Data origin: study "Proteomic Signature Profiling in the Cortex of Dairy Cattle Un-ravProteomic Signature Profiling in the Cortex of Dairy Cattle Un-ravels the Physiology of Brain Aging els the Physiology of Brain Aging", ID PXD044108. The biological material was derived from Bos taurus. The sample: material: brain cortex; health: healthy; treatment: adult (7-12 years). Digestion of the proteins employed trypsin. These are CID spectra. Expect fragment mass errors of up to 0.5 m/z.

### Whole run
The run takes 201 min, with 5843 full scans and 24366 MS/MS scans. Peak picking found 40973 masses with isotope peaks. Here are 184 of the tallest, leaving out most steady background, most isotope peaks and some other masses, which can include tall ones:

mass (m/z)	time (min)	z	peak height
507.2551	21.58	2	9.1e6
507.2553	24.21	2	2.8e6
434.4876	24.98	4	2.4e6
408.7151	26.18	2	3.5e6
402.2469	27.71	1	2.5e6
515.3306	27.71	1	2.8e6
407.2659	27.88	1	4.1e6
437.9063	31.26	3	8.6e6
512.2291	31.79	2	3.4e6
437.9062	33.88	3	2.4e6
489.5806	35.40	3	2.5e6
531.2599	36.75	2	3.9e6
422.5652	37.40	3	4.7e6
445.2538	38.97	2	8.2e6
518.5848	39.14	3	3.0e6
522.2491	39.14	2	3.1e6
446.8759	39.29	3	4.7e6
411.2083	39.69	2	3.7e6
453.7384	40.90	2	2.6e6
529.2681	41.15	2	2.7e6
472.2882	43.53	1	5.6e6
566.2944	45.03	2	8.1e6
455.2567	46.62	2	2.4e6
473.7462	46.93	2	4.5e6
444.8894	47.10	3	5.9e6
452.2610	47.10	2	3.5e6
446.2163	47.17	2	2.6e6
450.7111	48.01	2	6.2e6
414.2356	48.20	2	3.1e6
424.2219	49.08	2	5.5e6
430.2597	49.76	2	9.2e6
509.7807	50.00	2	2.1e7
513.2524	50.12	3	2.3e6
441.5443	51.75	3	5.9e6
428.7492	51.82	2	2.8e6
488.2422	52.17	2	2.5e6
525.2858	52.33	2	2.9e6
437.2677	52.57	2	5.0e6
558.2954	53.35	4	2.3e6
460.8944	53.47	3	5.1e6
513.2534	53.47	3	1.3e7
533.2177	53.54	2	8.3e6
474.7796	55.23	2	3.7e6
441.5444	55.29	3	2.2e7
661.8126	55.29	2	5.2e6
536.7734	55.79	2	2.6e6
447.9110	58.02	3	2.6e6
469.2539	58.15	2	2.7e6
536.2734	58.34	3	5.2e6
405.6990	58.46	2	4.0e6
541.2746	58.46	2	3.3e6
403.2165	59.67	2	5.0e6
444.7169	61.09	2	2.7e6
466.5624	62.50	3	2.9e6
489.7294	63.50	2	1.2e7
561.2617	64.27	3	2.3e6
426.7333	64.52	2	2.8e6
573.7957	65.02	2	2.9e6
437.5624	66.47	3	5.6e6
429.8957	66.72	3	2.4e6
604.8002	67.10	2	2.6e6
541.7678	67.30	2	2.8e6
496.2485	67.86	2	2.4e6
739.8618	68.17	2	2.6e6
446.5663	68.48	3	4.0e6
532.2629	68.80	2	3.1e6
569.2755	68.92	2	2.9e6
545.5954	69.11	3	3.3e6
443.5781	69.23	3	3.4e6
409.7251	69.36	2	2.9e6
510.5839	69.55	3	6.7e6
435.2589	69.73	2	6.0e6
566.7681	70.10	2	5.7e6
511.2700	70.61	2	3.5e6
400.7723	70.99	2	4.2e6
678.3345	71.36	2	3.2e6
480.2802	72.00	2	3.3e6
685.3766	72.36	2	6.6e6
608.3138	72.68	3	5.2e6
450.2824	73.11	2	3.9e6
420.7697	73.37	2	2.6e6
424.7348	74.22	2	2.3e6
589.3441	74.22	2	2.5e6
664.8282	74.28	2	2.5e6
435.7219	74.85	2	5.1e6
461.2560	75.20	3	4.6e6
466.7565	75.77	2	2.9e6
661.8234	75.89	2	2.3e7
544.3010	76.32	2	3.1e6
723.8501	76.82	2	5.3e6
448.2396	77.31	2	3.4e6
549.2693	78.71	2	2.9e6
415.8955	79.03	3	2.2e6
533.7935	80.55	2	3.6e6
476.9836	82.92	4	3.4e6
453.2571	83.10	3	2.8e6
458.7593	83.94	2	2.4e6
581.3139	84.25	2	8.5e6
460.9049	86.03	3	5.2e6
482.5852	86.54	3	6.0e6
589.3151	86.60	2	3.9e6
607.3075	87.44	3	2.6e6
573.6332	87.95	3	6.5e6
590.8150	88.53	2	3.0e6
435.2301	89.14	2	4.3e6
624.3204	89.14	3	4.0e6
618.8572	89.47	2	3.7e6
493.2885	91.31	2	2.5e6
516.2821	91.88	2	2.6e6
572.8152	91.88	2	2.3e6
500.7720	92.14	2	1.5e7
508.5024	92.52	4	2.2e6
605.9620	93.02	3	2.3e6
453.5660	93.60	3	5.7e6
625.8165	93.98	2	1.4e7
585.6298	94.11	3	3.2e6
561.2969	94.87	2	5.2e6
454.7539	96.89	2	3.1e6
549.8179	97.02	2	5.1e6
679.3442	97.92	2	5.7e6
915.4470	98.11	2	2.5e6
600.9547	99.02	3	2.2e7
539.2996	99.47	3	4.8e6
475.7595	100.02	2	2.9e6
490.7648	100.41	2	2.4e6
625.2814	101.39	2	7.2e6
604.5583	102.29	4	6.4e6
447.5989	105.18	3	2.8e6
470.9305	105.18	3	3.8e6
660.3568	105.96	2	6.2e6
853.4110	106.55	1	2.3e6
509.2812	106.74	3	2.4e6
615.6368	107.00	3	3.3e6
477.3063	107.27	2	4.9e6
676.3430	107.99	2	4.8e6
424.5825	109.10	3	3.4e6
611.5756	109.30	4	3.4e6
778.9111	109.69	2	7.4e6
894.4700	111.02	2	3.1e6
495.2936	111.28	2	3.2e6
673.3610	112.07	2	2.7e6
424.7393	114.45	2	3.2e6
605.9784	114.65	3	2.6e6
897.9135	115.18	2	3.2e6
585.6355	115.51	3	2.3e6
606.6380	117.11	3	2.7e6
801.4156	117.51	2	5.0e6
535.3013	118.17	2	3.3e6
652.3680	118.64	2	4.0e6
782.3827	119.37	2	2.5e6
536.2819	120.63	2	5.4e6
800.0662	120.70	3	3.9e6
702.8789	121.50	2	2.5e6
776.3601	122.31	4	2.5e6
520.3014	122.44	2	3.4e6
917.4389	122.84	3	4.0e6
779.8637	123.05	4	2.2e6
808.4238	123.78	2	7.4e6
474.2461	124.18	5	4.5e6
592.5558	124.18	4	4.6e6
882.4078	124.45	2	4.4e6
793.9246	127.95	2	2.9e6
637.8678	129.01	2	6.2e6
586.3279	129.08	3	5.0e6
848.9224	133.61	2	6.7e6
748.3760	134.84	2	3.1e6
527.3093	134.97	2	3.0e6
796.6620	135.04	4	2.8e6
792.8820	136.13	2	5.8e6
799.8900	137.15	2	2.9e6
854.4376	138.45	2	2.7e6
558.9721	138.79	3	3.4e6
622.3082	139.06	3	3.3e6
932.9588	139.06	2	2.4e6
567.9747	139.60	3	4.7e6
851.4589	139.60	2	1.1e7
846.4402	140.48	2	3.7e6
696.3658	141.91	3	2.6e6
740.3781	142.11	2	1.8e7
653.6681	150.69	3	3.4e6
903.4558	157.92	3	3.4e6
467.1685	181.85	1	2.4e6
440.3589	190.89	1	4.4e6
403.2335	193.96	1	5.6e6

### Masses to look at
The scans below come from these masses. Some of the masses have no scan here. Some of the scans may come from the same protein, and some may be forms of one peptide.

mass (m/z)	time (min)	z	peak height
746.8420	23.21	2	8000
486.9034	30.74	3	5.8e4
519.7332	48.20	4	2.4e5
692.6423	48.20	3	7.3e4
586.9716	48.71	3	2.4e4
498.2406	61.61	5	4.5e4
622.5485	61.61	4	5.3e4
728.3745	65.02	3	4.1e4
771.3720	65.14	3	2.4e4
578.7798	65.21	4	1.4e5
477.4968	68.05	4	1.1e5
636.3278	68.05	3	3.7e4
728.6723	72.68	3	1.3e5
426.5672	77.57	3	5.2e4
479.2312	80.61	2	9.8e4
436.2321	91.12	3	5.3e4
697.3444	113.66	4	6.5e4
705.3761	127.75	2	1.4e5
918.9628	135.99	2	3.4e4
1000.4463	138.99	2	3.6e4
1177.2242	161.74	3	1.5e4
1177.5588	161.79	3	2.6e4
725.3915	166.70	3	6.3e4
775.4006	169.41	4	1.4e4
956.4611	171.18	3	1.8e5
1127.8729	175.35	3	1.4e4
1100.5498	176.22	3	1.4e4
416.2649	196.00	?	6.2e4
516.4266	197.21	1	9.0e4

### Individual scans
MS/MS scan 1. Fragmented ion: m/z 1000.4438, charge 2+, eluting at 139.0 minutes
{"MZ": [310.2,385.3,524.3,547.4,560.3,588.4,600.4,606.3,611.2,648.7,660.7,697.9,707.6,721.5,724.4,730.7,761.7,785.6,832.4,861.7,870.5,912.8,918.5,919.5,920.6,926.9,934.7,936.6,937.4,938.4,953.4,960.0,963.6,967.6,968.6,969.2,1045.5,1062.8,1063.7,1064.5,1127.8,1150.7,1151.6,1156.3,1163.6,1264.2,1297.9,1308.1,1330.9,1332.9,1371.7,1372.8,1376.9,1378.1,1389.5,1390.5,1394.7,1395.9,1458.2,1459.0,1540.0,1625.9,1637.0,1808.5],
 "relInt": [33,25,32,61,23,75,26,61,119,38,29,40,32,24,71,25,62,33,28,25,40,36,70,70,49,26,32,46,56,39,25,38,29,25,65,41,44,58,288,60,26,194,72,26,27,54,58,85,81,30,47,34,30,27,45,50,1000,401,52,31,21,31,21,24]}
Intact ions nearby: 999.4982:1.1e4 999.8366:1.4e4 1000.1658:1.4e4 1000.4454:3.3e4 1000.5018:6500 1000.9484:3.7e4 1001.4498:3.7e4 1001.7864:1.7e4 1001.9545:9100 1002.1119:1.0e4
First choice: MEDTEPFSPELLSAM[Oxidation]MR (prob. 55%) / MEDTEPFSPELLSAMM[Oxidation]R (prob. 45%)
Protein: Guanine nucleotide-binding protein G(o) subunit alpha (GNAO1, P08239)
Matched peaks for the leading candidate: 524.3 is y4, 588.4 is b5-H2O, 606.3 is b5, 611.2 is y5, 724.4 is y6, 832.4 is b7-H2O, 870.5 is y15^2, 937.4 is b8, 938.4 is b8 13C, 1063.7 is y9, 1064.5 is y9 13C, 1150.7 is y10, 1151.6 is y10 13C, 1163.6 is b10, 1371.7 is b12-H2O, 1372.8 is b12-H2O 13C, 1394.7 is y12, 1395.9 is y12 13C

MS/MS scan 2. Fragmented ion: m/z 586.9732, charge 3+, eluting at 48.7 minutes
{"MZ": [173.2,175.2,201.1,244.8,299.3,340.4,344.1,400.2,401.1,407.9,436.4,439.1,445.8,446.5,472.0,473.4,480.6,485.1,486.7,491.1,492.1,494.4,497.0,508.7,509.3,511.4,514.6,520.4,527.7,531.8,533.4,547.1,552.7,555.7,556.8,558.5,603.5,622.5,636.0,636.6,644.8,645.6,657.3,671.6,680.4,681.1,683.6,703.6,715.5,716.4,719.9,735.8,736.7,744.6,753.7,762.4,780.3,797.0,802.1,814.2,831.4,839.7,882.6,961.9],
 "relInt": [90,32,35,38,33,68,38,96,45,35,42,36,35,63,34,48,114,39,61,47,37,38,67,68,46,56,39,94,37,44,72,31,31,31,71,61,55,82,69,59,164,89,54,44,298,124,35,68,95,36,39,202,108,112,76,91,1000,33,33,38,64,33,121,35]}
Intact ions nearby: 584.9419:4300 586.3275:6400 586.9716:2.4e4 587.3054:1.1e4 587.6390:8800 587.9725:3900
First choice: SLAQAEAEKQKEAAER (prob. 99%)
Protein: Plectin (PLEC, A0A3Q1MRS3)
Matched peaks: 173.2 is a2, 175.2 is y1, 201.1 is b2, 400.2 is b4, 480.6 is y8^2, 644.8 is y11^2, 657.3 is b12^2, 680.4 is y12^2, 735.8 is y13-H2O^2 or y13-NH3^2, 744.6 is y13^2, 780.3 is y14^2, 831.4 is y7

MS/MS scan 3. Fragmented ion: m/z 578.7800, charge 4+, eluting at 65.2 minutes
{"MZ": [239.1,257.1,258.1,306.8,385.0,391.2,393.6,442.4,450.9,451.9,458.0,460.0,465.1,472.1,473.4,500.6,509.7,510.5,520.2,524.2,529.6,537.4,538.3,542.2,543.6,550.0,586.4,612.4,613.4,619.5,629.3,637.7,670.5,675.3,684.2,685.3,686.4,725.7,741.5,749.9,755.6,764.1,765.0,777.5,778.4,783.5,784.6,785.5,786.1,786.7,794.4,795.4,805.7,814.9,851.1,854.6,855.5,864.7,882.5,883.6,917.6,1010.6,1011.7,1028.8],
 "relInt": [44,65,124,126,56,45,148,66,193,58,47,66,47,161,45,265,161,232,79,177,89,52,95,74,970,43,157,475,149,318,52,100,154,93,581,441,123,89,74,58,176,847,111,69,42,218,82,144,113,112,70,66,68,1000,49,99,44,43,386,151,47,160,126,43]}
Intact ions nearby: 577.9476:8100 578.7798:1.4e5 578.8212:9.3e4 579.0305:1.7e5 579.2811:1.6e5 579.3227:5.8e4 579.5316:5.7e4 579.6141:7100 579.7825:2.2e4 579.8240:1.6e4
First choice: KDDGGIVTC[Carbamidomethyl]EAQNQALPSGHSK (prob. 90%)
Protein: Cell adhesion molecule 4 (CADM4, F1N646)
Matched peaks: 258.1 is y5^2, 306.8 is y6^2, 473.4 is b5, 509.7 is y14^3, 538.3 is b10^2, 543.6 is y15^3, 586.4 is b6, 612.4 is y6, 613.4 is y6 13C, 619.5 is y12^2, 637.7 is b12^2, 684.2 is y13^2, 725.7 is y7, 749.9 is b14-H2O^2, 764.1 is y14^2, 785.5 is b15-H2O^2, 794.4 is b15^2, 851.1 is b16^2

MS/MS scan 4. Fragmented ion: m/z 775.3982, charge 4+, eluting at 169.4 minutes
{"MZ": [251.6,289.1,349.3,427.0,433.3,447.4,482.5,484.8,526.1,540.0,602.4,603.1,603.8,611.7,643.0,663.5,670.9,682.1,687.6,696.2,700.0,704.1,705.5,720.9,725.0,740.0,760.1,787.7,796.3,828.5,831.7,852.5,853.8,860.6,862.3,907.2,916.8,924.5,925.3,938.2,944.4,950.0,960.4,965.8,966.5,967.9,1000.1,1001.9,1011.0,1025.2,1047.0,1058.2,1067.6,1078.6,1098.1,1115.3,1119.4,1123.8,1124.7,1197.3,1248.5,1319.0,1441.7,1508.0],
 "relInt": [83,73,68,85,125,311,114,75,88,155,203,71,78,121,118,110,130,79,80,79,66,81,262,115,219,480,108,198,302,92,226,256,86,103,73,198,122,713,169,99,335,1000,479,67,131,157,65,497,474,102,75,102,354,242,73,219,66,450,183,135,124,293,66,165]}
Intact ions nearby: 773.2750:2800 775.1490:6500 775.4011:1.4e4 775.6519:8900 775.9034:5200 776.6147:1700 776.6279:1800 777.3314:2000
First choice: HIPDEIFLLTAEQIAQ[Deamidated]EVSEHHLSQGR (prob. 70%) / HIPDEIFLLTAEQIAQEVSEHHLSQ[Deamidated]GR (prob. 10%)
Protein: Malic enzyme (ME3, A0AAA9TYB8)
Matched peaks for the leading candidate: 349.3 is y6^2, 427.0 is b7^2, 447.4 is y4, 482.5 is y8^2, 526.1 is y9^2, 540.0 is b9^2, 687.6 is b6-H2O, 705.5 is b6, 740.0 is y13^2, 787.7 is y14-H2O^2, 796.3 is y14^2, 852.5 is b7, 860.6 is y15^2, 960.4 is y17^2, 965.8 is b8, 966.5 is b17-H2O^2, 1011.0 is y18^2, 1025.2 is b18^2, 1067.6 is y19^2, 1078.6 is b9, 1115.3 is y20-H2O^2, 1319.0 is y23^2, 1508.0 is b13

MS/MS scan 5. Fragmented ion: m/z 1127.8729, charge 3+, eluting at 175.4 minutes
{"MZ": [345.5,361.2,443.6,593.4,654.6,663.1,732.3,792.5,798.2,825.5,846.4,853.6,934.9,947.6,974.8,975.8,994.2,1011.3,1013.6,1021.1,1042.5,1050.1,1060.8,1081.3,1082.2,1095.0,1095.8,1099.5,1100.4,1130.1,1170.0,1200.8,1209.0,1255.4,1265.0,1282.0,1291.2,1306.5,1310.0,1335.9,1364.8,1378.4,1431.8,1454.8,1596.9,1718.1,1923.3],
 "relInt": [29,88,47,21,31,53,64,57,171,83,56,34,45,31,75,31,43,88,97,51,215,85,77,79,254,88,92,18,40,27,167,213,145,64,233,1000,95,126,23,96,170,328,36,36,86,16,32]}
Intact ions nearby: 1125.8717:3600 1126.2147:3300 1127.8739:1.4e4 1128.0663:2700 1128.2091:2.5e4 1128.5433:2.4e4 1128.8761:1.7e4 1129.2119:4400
First choice: SPLTIC[Carbamidomethyl]FPEYTGPNSFAEAVAYIQAQYESK (prob. 60%)
Protein: a variant or close relative of Guanine nucleotide-binding protein G(o) subunit alpha (GNAO1, P08239), if the peptide is right
Matched peaks: 732.3 is b13^2, 853.6 is y7, 1200.8 is y10, 1209.0 is b22^2, 1265.0 is b23^2, 1282.0 is y23^2, 1364.8 is b25^2

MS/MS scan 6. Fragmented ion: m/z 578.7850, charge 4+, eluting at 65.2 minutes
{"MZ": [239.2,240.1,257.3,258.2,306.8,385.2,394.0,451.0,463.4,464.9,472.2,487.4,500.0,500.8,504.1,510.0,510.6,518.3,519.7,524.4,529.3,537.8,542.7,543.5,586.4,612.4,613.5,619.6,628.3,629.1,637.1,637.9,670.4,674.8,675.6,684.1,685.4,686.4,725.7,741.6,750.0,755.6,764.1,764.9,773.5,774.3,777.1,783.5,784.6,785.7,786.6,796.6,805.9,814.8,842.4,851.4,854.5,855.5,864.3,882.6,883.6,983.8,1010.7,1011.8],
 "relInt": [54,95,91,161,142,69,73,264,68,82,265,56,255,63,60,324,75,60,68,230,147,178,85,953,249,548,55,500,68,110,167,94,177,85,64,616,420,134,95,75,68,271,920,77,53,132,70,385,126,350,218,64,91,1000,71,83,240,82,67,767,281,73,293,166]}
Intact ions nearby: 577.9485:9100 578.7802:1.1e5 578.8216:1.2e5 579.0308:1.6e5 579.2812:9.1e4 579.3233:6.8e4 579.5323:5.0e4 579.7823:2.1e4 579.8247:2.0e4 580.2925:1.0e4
The same precursor as scan 3 and at about the same time. Recurring here: that scan's y6, y6^2, y7, y12^2, y13^2, y14^2, y14^3 and y15^3.
First choice: KDDGGIVTC[Carbamidomethyl]EAQNQALPSGHSK (prob. 90%)
Protein: Cell adhesion molecule 4 (CADM4, F1N646)
Matched peaks: 258.2 is y5^2, 306.8 is y6^2, 394.0 is b8^2, 510.0 is y14^3, 543.5 is y15^3, 586.4 is b6, 612.4 is y6, 613.5 is y6 13C, 619.6 is y12^2, 684.1 is y13^2, 685.4 is b7, 686.4 is b7 13C, 725.7 is y7, 750.0 is b14-H2O^2, 764.1 is y14^2, 785.7 is b15-H2O^2, 796.6 is y8, 814.8 is y15^2, 851.4 is b16^2

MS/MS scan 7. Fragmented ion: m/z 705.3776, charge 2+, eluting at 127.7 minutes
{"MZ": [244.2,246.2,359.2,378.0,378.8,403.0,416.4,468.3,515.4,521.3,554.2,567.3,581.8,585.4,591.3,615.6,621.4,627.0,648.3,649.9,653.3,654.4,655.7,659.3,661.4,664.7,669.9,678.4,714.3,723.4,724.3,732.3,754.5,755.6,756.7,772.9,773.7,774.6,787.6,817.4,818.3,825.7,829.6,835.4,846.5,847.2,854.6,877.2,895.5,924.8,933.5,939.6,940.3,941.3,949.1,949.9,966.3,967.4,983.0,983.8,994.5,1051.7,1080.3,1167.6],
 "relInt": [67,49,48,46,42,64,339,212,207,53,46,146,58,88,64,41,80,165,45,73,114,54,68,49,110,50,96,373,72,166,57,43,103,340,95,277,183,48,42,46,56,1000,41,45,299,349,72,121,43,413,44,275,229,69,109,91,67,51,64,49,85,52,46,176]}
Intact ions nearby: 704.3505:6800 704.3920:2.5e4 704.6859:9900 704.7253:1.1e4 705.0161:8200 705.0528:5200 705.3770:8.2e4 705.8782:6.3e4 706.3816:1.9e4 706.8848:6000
First choice: ELGGEVFYVGLAR (prob. 99%)
Protein: Neurocan core protein (NCAN, F1N2Y8)
Matched peaks: 246.2 is y2, 359.2 is y3, 416.4 is y4, 468.3 is b5-H2O, 515.4 is y5, 567.3 is b6-H2O, 585.4 is b6, 661.4 is y6-NH3, 678.4 is y6, 714.3 is b7-H2O, 732.3 is b7, 825.7 is y7, 895.5 is b8, 924.8 is y8, 994.5 is b9, 1051.7 is b10, 1167.6 is y11

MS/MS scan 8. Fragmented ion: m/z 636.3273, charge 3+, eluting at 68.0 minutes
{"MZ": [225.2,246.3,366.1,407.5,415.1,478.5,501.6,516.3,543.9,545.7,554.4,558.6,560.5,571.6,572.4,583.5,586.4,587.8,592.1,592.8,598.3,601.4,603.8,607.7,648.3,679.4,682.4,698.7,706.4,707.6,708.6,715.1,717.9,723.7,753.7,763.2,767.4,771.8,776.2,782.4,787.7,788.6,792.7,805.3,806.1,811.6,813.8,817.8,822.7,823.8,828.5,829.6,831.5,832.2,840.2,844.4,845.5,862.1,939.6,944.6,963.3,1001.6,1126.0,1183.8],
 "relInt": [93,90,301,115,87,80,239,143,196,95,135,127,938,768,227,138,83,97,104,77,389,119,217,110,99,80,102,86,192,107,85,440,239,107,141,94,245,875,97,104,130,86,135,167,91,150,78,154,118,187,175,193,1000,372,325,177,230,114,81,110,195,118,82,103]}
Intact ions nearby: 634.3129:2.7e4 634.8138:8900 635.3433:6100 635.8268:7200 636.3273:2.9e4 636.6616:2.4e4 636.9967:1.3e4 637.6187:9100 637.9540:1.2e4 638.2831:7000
First choice: DLHIQSHISETRDEVK (prob. 99%)
Protein: Guanine deaminase (GDA, A0AAA9S969)
Matched peaks: 246.3 is y2, 366.1 is b3, 516.3 is b9^2, 560.5 is y14^3, 587.8 is b15^3, 598.3 is y15^3, 607.7 is y10^2, 715.1 is y12^2, 767.4 is b13^2, 771.8 is y13^2, 831.5 is b14^2 or b7, 840.2 is y14^2, 944.6 is b8, 963.3 is y8

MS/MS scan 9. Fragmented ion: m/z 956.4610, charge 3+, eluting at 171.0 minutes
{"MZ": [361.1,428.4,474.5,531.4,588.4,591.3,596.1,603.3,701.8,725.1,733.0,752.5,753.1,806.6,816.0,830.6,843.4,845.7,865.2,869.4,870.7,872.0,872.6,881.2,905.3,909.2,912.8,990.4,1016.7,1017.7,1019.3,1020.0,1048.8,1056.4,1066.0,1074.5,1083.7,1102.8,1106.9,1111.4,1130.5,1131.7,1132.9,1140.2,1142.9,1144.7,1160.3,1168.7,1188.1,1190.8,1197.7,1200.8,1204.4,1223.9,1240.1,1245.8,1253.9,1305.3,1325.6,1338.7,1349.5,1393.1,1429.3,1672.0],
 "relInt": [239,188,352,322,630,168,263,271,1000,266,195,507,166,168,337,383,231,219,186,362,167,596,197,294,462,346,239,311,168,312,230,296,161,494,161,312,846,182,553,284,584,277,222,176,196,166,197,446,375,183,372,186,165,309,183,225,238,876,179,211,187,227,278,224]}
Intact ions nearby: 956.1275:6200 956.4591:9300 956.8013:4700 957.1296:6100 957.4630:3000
First choice: EQPLDEEMKEAFQNAYLELGGLGER via the M+1 peak (prob. 65%) / EQPLDEEMKEAFQN[Deamidated]AYLELGGLGER (prob. 10%) / EQPLDEEMKEAFQ[Deamidated]NAYLELGGLGER (prob. 10%)
Protein: Sodium/potassium-transporting ATPase subunit alpha (ATP1A3, A0A3Q1N346)
Matched peaks for the leading candidate: 474.5 is y4, 531.4 is y5, 588.4 is y6, 701.8 is y7, 830.6 is y8, 845.7 is b14^2, 870.7 is y23^3, 881.2 is b15^2, 1019.3 is b17^2, 1083.7 is b18^2, 1106.9 is y10, 1140.2 is b19^2, 1142.9 is y20^2, 1168.7 is b20^2, 1253.9 is b22^2, 1305.3 is y23^2, 1672.0 is b14-H2O

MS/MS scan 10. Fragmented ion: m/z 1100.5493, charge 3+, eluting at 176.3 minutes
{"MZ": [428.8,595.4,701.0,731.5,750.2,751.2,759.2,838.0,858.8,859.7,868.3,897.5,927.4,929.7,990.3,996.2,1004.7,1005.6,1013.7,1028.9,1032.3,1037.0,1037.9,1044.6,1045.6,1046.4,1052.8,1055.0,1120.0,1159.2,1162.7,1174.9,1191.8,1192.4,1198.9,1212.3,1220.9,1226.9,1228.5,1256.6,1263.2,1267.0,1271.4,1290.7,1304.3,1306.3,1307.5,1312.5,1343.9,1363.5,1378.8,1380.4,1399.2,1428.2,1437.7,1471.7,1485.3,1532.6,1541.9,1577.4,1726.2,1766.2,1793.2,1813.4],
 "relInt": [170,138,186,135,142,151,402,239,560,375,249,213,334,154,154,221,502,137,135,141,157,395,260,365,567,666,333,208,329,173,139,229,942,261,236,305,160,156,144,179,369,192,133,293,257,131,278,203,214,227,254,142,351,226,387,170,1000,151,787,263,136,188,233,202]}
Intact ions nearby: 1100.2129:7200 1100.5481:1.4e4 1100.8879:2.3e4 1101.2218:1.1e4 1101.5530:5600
First choice: EIYTHVTC[Carbamidomethyl]ATDTNN[Deamidated]IQFVFDAVTDVIIAK (prob. 50%) / EIYTHVTC[Carbamidomethyl]ATDTN[Deamidated]NIQFVFDAVTDVIIAK (prob. 30%) / EIYTHVTC[Carbamidomethyl]ATDTNNIQ[Deamidated]FVFDAVTDVIIAK (prob. 10%)
Protein: a variant or close relative of Guanine nucleotide-binding protein G(o) subunit alpha (GNAO1, P08239)
Matched peaks for the leading candidate: 759.2 is y7, 858.8 is y8 or b15-H2O^2, 868.3 is b15^2, 897.5 is y16^2, 929.7 is y9, 1044.6 is y10, 1055.0 is b18^2, 1191.8 is y11, 1228.5 is y22^2, 1271.4 is b22^2, 1290.7 is y12, 1437.7 is y13, 1485.3 is b26^2, 1541.9 is b27^2, 1577.4 is b28^2

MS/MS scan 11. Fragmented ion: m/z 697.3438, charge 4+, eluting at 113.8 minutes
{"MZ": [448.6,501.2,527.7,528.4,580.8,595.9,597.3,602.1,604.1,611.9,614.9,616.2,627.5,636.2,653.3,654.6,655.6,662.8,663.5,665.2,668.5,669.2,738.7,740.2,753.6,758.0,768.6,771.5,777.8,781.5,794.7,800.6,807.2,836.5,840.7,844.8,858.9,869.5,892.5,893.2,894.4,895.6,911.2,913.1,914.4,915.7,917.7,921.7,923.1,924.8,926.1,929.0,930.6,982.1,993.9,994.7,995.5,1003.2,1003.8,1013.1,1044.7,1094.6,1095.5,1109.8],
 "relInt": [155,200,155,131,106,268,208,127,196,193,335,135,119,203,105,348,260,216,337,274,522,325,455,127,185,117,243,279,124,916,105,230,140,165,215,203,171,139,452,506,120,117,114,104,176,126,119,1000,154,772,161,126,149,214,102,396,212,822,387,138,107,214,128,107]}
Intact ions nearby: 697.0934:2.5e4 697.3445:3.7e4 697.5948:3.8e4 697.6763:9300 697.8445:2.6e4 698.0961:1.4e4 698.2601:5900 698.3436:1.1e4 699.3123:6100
First choice: HIDC[Carbamidomethyl]AAIYGNETEIGEALKENVGPGK via the M+1 peak (prob. 50%) / HIDC[Carbamidomethyl]AAIYGN[Deamidated]ETEIGEALKENVGPGK (prob. 20%) / HIDC[Carbamidomethyl]AAIYGNETEIGEALKEN[Deamidated]VGPGK (prob. 10%)
Protein: Aldo-keto reductase family 1 member A1 (AKR1A1, Q3ZCJ2)
Matched peaks for the leading candidate: 501.2 is b9^2, 597.3 is b5, 614.9 is y18^3, 668.5 is b6, 669.2 is y19^3, 771.5 is y15^2, 781.5 is b7, 893.2 is y17^2, 921.7 is y18^2, 923.1 is b17^2, 1003.2 is y19^2

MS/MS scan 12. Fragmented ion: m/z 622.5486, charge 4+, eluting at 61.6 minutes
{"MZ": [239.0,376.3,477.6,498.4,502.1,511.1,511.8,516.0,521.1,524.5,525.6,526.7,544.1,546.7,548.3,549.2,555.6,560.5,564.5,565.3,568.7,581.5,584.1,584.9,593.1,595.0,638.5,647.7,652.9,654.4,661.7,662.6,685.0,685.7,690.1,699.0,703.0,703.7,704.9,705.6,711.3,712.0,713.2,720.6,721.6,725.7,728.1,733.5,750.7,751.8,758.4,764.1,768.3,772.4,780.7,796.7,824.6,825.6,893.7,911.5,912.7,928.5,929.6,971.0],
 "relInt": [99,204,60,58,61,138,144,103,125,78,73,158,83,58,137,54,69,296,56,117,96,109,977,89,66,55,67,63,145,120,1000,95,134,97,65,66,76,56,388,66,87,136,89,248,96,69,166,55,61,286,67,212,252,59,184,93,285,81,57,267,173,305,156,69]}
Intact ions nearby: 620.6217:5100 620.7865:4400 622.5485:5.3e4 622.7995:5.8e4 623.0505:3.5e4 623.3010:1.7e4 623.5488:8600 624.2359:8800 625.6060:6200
First choice: VVGRLEAVSHASDTHC[Carbamidomethyl]GYGDSAAK (prob. 99%)
Protein: Adenylyl cyclase-associated protein 1 (CAP1, Q3SYV4)
Matched peaks: 376.3 is y4, 548.3 is y6, 549.2 is y6 13C, 560.5 is b11^2, 584.1 is y11^2, 654.4 is b6, 661.7 is b13^2, 685.0 is y13^2, 703.0 is b14-H2O^2, 704.9 is b20^3, 711.3 is y7, 712.0 is b14^2, 720.6 is y14^2, 768.3 is y8, 780.7 is b15^2, 824.6 is b8, 825.6 is b8 13C, 911.5 is b9 or y9-NH3, 928.5 is y9, 929.6 is y9 13C

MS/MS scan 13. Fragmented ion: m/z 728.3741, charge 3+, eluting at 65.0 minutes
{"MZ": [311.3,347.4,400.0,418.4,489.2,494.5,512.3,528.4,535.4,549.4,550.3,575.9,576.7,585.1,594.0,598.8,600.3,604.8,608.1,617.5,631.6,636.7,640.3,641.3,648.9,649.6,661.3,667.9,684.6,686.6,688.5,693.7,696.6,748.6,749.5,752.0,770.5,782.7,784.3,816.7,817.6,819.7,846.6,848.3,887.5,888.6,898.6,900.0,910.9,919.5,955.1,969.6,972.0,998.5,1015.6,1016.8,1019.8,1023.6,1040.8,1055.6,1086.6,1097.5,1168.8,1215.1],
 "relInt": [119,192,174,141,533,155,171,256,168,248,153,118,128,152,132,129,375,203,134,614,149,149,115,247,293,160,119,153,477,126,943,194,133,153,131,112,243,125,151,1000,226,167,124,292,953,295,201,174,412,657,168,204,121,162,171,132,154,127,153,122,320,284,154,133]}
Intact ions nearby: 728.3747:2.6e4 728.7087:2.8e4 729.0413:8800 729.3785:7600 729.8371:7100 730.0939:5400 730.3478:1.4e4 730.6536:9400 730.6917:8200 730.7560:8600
First choice: LKQAAEEQAQAQAQAQAAAEK (prob. 99%)
Protein: Plectin (PLEC, A0A3Q1MRS3)
Matched peaks: 347.4 is y3, 418.4 is y4, 489.2 is y5, 512.3 is b5, 549.4 is b10^2, 585.1 is b11^2, 600.3 is y6-NH3, 608.1 is y12^2, 617.5 is y6, 641.3 is b6, 648.9 is b12^2, 684.6 is b13^2, 688.5 is y7, 748.6 is b14^2, 770.5 is b7, 784.3 is b15^2, 816.7 is y8, 817.6 is y8 13C, 848.3 is b16^2, 887.5 is y9, 888.6 is y9 13C, 898.6 is b8, 969.6 is b9, 1015.6 is y10, 1016.8 is y10 13C, 1086.6 is y11, 1097.5 is b10, 1168.8 is b11

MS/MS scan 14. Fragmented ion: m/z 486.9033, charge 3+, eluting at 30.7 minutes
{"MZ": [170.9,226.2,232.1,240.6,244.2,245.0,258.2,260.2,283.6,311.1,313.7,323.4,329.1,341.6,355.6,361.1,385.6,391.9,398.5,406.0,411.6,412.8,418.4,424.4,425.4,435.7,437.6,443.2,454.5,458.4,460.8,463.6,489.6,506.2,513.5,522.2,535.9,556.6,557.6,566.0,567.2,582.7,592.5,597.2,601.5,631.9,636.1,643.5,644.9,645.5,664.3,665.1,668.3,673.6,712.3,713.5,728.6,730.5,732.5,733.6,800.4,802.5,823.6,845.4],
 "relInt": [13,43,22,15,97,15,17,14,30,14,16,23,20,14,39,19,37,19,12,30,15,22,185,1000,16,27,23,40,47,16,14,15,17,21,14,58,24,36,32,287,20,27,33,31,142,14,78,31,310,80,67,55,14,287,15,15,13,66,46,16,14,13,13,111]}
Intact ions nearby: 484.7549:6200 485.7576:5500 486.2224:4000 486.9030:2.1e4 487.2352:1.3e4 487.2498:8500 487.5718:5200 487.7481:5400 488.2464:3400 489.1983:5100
First choice: LGSASSSHSGVQEGR (prob. 99%)
Protein: Calcium/calmodulin-dependent protein kinase type IV (CAMK4, A0A3Q1M5T5)
Matched peaks: 232.1 is y2, 323.4 is y6^2, 329.1 is b4, 424.4 is y13-H2O^3, 566.0 is y11^2, 601.5 is y12^2, 644.9 is y13^2, 645.5 is y6, 673.6 is y14^2, 732.5 is y7, 733.6 is y7 13C

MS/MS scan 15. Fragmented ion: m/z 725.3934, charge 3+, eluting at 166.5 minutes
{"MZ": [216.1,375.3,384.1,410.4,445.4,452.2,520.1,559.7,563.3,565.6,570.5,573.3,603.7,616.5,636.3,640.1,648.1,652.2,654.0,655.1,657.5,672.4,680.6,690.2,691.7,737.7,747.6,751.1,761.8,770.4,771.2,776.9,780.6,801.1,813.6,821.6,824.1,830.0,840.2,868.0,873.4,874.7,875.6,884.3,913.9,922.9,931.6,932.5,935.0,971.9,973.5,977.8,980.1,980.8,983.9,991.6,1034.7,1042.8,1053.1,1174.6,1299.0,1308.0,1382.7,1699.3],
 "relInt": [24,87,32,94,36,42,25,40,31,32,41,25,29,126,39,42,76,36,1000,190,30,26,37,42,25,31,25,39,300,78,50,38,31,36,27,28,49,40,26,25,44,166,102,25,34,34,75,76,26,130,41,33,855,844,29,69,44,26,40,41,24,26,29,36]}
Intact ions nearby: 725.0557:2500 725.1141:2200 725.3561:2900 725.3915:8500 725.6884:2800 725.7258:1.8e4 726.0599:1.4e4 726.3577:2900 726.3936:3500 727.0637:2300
First choice: unassigned

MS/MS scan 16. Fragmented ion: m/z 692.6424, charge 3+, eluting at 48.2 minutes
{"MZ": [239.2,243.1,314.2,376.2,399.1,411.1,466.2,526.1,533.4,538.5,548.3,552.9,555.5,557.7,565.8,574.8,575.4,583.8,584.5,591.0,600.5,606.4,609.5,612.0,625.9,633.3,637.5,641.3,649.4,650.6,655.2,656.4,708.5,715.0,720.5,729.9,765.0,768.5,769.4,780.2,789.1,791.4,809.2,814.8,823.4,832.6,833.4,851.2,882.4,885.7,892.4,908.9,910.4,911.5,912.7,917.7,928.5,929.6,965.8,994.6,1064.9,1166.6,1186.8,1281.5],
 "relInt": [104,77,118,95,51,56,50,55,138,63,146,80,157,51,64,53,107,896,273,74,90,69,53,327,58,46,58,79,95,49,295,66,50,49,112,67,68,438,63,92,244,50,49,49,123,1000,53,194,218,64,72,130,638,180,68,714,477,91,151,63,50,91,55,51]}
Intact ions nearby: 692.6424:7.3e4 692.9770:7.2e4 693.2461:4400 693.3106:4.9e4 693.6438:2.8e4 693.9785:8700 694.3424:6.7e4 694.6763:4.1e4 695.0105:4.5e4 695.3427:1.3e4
Compared with scan 12, this peptide measures about 411.26 Da lighter. Shared peaks include scan 12's y4, y6, y8, y9, y11^2 and y14^2. Shifted by that mass: scan 12's b6 to 243.1 (b2 here).
First choice: LEAVSHASDTHC[Carbamidomethyl]GYGDSAAK (prob. 99%)
Protein: Adenylyl cyclase-associated protein 1 (CAP1, Q3SYV4)
Matched peaks: 243.1 is b2, 314.2 is b3, 376.2 is y4, 533.4 is y10^2, 548.3 is y6, 555.5 is y16^3, 565.8 is b11-H2O^2, 583.8 is y11^2, 612.0 is y18^3, 641.3 is y12^2, 655.2 is b12^2 or y19^3, 708.5 is b7, 720.5 is y14^2, 765.0 is b14^2, 768.5 is y8, 769.4 is y8 13C, 789.1 is y15^2, 823.4 is y16-H2O^2, 832.6 is y16^2, 851.2 is b16^2, 892.4 is b9-H2O, 910.4 is b9, 911.5 is b9 13C, 917.7 is y18^2, 928.5 is y9, 929.6 is y9 13C, 965.8 is b19^2, 1166.6 is y11, 1281.5 is y12

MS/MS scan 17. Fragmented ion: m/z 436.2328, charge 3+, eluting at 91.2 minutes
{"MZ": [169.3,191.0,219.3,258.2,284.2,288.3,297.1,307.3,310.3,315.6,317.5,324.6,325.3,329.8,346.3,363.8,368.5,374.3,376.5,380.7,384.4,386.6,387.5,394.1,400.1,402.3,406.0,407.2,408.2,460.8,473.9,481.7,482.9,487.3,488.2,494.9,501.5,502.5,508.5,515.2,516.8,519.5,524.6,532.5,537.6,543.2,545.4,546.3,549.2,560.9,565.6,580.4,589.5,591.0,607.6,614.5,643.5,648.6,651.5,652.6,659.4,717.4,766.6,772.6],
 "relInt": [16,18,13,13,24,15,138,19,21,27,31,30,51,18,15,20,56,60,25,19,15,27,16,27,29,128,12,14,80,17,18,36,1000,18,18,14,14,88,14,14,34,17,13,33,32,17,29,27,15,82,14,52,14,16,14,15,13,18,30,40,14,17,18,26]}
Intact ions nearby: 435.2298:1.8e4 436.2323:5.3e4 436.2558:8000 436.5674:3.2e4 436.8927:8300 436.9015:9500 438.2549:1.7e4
First choice: EGGVTPWASFKK (prob. 99%)
Protein: A-kinase anchoring protein 12 (AKAP12, A0A3Q1MSB2)
Matched peaks: 482.9 is y8^2, 516.8 is b10^2, 532.5 is y9^2, 560.9 is y10^2

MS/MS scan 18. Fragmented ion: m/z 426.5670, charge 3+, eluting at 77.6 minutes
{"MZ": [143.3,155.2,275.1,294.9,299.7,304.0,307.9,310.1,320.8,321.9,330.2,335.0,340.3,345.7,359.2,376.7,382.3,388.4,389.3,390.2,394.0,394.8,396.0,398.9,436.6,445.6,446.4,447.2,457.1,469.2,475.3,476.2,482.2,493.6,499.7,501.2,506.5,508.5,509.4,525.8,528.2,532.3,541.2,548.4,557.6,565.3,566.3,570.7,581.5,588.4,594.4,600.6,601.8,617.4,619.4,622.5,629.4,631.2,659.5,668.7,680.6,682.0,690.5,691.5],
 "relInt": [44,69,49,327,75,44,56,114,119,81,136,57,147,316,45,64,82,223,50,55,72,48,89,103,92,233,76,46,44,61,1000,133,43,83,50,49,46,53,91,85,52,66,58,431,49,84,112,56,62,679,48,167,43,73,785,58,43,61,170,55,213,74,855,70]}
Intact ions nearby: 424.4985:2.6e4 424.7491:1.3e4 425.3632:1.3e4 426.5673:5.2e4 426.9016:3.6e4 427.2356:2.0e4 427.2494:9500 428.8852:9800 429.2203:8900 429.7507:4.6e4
First choice: RFDEAAISIQK (prob. 99%)
Protein: Gamma-soluble NSF attachment protein (NAPG, P81127)
Matched peaks: 294.9 is y5^2, 330.2 is y6^2, 345.7 is b6^2, 388.4 is y3, 389.3 is y3 13C, 475.3 is y4, 476.2 is y4 13C, 548.4 is b4, 566.3 is b10^2, 588.4 is y5, 619.4 is b5, 659.5 is y6, 690.5 is b6, 691.5 is b6 13C

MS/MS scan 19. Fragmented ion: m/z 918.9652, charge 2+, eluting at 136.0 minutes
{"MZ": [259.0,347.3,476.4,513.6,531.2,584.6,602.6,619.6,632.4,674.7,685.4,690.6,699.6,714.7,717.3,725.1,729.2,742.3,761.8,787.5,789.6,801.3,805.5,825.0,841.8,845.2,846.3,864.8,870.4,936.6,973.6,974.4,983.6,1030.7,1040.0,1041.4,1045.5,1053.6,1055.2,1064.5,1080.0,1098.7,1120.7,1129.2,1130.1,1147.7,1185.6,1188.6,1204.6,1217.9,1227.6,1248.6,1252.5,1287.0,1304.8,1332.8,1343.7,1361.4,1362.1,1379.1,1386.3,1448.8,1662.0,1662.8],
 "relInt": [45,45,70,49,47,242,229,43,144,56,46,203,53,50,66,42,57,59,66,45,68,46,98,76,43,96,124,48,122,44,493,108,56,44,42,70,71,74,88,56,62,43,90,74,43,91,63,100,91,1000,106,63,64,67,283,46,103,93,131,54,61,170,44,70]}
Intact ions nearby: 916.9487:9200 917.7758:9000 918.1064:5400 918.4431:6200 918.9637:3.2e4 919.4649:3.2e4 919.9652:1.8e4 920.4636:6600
First choice: GIFASGSPFPSVTLEDGR (prob. 99%)
Protein: Malic enzyme (ME3, A0AAA9TYB8)
Matched peaks: 347.3 is y3, 602.6 is b7-H2O, 690.6 is y6, 699.6 is b8-H2O, 717.3 is b8, 725.1 is y14^2, 789.6 is y7, 864.8 is b9, 973.6 is y9, 1030.7 is b11-H2O, 1120.7 is y10, 1147.7 is b12, 1217.9 is y11, 1248.6 is b13, 1304.8 is y12, 1343.7 is b14-H2O or y13-H2O, 1362.1 is y13 or b14, 1448.8 is y14, 1662.8 is b17

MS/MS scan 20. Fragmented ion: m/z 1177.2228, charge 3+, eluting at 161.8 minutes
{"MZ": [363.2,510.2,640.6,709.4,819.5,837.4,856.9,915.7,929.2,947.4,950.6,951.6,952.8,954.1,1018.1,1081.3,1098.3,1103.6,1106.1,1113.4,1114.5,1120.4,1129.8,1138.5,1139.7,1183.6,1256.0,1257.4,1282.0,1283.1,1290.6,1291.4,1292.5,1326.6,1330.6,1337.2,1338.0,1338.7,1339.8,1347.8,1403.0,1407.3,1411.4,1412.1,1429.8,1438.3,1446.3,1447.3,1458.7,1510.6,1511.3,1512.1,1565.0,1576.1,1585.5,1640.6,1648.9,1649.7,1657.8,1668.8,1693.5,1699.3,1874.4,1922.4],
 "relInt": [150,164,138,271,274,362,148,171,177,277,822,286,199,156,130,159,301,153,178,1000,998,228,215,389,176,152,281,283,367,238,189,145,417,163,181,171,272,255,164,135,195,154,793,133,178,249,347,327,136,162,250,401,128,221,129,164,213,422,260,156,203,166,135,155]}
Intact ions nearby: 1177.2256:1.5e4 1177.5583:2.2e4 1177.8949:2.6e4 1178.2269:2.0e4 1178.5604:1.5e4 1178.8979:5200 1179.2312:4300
First choice: KSPLTIC[Carbamidomethyl]FPEYTGSNTYEDAAAYIQAQFESK (prob. 90%)
Protein: Guanine nucleotide-binding protein G(o) subunit alpha (GNAO1, P08239)
Matched peaks: 363.2 is y3, 510.2 is y4, 640.6 is b6, 709.4 is y6, 819.5 is y7-H2O, 837.4 is y7, 947.4 is b8, 950.6 is y8, 951.6 is y8 13C, 1113.4 is y9, 1138.5 is b20^2, 1282.0 is b23-H2O^2 or b23-NH3^2, 1290.6 is b23^2, 1292.5 is y23^2, 1326.6 is y12, 1411.4 is b25^2, 1510.6 is b27^2, 1648.9 is b29^2 or y29-H2O^2, 1657.8 is y29^2

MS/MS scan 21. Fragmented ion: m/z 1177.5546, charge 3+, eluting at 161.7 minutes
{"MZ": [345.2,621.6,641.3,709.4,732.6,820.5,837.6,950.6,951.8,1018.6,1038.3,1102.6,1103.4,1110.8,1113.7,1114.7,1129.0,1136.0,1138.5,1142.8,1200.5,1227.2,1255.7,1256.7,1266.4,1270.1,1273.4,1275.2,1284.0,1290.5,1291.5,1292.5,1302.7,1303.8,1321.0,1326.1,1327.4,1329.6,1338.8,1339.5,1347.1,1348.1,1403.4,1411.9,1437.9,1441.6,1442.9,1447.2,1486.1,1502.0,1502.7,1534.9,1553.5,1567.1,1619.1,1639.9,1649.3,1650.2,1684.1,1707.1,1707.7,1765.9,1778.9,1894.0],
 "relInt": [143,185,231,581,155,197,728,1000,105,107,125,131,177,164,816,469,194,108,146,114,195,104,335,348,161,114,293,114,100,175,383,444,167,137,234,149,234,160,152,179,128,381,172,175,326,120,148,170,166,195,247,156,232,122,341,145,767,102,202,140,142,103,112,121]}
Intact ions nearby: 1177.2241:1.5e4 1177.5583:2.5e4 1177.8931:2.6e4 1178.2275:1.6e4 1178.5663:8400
Compared with scan 20, this peptide measures about 1.00 Da heavier. Recurring here: scan 20's b20^2, b25^2, y6, y7, y8, y9 and y23^2.
First choice: KSPLTIC[Carbamidomethyl]FPEYTGSN[Deamidated]TYEDAAAYIQAQFESK (prob. 65%)
Protein: Guanine nucleotide-binding protein G(o) subunit alpha (GNAO1, P08239), if the peptide is right
Matched peaks: 345.2 is y3-H2O, 709.4 is y6, 820.5 is y7-NH3, 837.6 is y7, 950.6 is y8, 951.8 is y8 13C, 1103.4 is b19^2, 1113.7 is y9, 1114.7 is y9 13C, 1138.5 is b20^2, 1255.7 is y11, 1291.5 is b23^2, 1292.5 is y23^2, 1338.8 is b24-H2O^2, 1348.1 is b24^2, 1411.9 is b25^2, 1437.9 is b12, 1447.2 is b26^2, 1553.5 is y27^2, 1649.3 is b29^2

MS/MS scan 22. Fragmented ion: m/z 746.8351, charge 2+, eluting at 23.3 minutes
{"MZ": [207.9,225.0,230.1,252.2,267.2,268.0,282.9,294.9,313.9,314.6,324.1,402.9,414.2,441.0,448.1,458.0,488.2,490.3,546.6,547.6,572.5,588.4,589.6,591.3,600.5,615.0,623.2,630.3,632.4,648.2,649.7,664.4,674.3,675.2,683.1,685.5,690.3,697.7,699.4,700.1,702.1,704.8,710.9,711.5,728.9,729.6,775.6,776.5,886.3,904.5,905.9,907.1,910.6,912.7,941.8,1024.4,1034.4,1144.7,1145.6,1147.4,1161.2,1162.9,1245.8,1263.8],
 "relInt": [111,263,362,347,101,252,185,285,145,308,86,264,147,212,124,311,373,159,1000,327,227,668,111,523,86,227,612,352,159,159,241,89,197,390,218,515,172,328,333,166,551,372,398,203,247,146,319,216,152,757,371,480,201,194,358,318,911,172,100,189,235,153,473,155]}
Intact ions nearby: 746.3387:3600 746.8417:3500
First choice: TQTQEETQ[Deamidated]NQER (prob. 45%) / TQTQEETQN[Deamidated]QER (prob. 30%) / TQTQEETQNQ[Deamidated]ER (prob. 10%)
Protein: A-kinase anchoring protein 12 (AKAP12, A0A3Q1MSB2), if the peptide is right
Matched peaks for the leading candidate: 230.1 is b2, 414.2 is y3-H2O, 588.4 is b5, 589.6 is b5 13C, 632.4 is y10^2, 675.2 is y5, 1034.4 is y8

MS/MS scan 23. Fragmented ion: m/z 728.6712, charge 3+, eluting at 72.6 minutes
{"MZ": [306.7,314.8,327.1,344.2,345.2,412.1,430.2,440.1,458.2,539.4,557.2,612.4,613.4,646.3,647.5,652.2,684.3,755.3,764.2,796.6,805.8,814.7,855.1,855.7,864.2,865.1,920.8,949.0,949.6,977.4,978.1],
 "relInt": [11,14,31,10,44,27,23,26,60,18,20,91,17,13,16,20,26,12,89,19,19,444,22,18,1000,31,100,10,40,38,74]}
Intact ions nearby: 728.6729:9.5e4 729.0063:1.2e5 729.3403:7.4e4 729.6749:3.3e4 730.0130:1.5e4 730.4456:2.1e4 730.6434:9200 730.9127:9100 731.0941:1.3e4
Against scan 3, the neutral mass is about 128.10 Da lighter. Shared peaks include that scan's y6 and y14^2. Moved by the same mass: that scan's b5 to 345.2 (b4 here), b6 to 458.2 (b5 here).
First choice: DDGGIVTC[Carbamidomethyl]EAQNQALPSGHSK (prob. 90%)
Protein: Cell adhesion molecule 4 (CADM4, F1N646)
Matched peaks: 327.1 is b4-H2O, 345.2 is b4, 430.2 is a5, 458.2 is b5, 557.2 is b6, 612.4 is y6, 613.4 is y6 13C, 652.2 is y19^3, 764.2 is y14^2, 814.7 is y15^2, 855.1 is y16-H2O^2, 864.2 is y16^2, 920.8 is y17^2, 977.4 is y19^2

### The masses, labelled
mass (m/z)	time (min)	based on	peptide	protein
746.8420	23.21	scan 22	TQTQEETQ[Deamidated]NQER (only a guess)	AKAP12, if the peptide is right
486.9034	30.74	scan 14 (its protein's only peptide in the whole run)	LGSASSSHSGVQEGR	CAMK4 (rests on one peptide)
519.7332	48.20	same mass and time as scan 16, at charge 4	LEAVSHASDTHC[Carbamidomethyl]GYGDSAAK	CAP1
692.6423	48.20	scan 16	LEAVSHASDTHC[Carbamidomethyl]GYGDSAAK	CAP1
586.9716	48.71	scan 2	SLAQAEAEKQKEAAER	PLEC
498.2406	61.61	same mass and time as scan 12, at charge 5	VVGRLEAVSHASDTHC[Carbamidomethyl]GYGDSAAK	CAP1
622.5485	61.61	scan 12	VVGRLEAVSHASDTHC[Carbamidomethyl]GYGDSAAK	CAP1
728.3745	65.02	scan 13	LKQAAEEQAQAQAQAQAAAEK	PLEC
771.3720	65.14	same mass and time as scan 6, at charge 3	KDDGGIVTC[Carbamidomethyl]EAQNQALPSGHSK	CADM4
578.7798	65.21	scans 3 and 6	KDDGGIVTC[Carbamidomethyl]EAQNQALPSGHSK	CADM4
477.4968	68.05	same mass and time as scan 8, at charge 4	DLHIQSHISETRDEVK	GDA
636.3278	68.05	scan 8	DLHIQSHISETRDEVK	GDA
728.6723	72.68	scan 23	DDGGIVTC[Carbamidomethyl]EAQNQALPSGHSK	CADM4
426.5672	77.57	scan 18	RFDEAAISIQK	NAPG
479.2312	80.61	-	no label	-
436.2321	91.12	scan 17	EGGVTPWASFKK	AKAP12
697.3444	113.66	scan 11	HIDC[Carbamidomethyl]AAIYGNETEIGEALKENVGPGK via the M+1 peak (modification uncertain)	AKR1A1
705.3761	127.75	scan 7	ELGGEVFYVGLAR	NCAN
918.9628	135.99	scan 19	GIFASGSPFPSVTLEDGR	ME3
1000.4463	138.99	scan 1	MEDTEPFSPELLSAM[Oxidation]MR (site uncertain)	GNAO1
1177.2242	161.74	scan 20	KSPLTIC[Carbamidomethyl]FPEYTGSNTYEDAAAYIQAQFESK	GNAO1
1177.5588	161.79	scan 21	KSPLTIC[Carbamidomethyl]FPEYTGSN[Deamidated]TYEDAAAYIQAQFESK (uncertain)	GNAO1, if the peptide is right
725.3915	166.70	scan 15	no label	-
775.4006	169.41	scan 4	HIPDEIFLLTAEQIAQ[Deamidated]EVSEHHLSQGR (site uncertain)	ME3
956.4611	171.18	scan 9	EQPLDEEMKEAFQNAYLELGGLGER via the M+1 peak (modification uncertain)	ATP1A3
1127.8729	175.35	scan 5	SPLTIC[Carbamidomethyl]FPEYTGPNSFAEAVAYIQAQYESK (uncertain)	a variant or close relative of GNAO1, if the peptide is right
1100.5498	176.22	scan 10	EIYTHVTC[Carbamidomethyl]ATDTNN[Deamidated]IQFVFDAVTDVIIAK (site uncertain)	a variant or close relative of GNAO1
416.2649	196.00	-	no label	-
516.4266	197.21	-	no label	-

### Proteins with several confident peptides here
- Scans 1, 10 and 20: 3 peptides of Guanine nucleotide-binding protein G(o) subunit alpha (GNAO1, P08239) or of its close relatives. Scans 5 and 21 may belong here too.
- Scans 2 and 13: 2 peptides of Plectin (PLEC, A0A3Q1MRS3). These scans cover residues 1823-1838 and 2284-2304 of its 4712 residues.
- Scans 3, 6 and 23: 2 peptides of Cell adhesion molecule 4 (CADM4, F1N646). These scans cover residues 188-209 of its 385 residues.
- Scans 4 and 19: 2 peptides of Malic enzyme (ME3, A0AAA9TYB8). These scans cover residues 425-442 and 469-495 of its 566 residues.
- Scans 12 and 16: 2 peptides of Adenylyl cyclase-associated protein 1 (CAP1, Q3SYV4). These scans cover residues 14-37 of its 472 residues.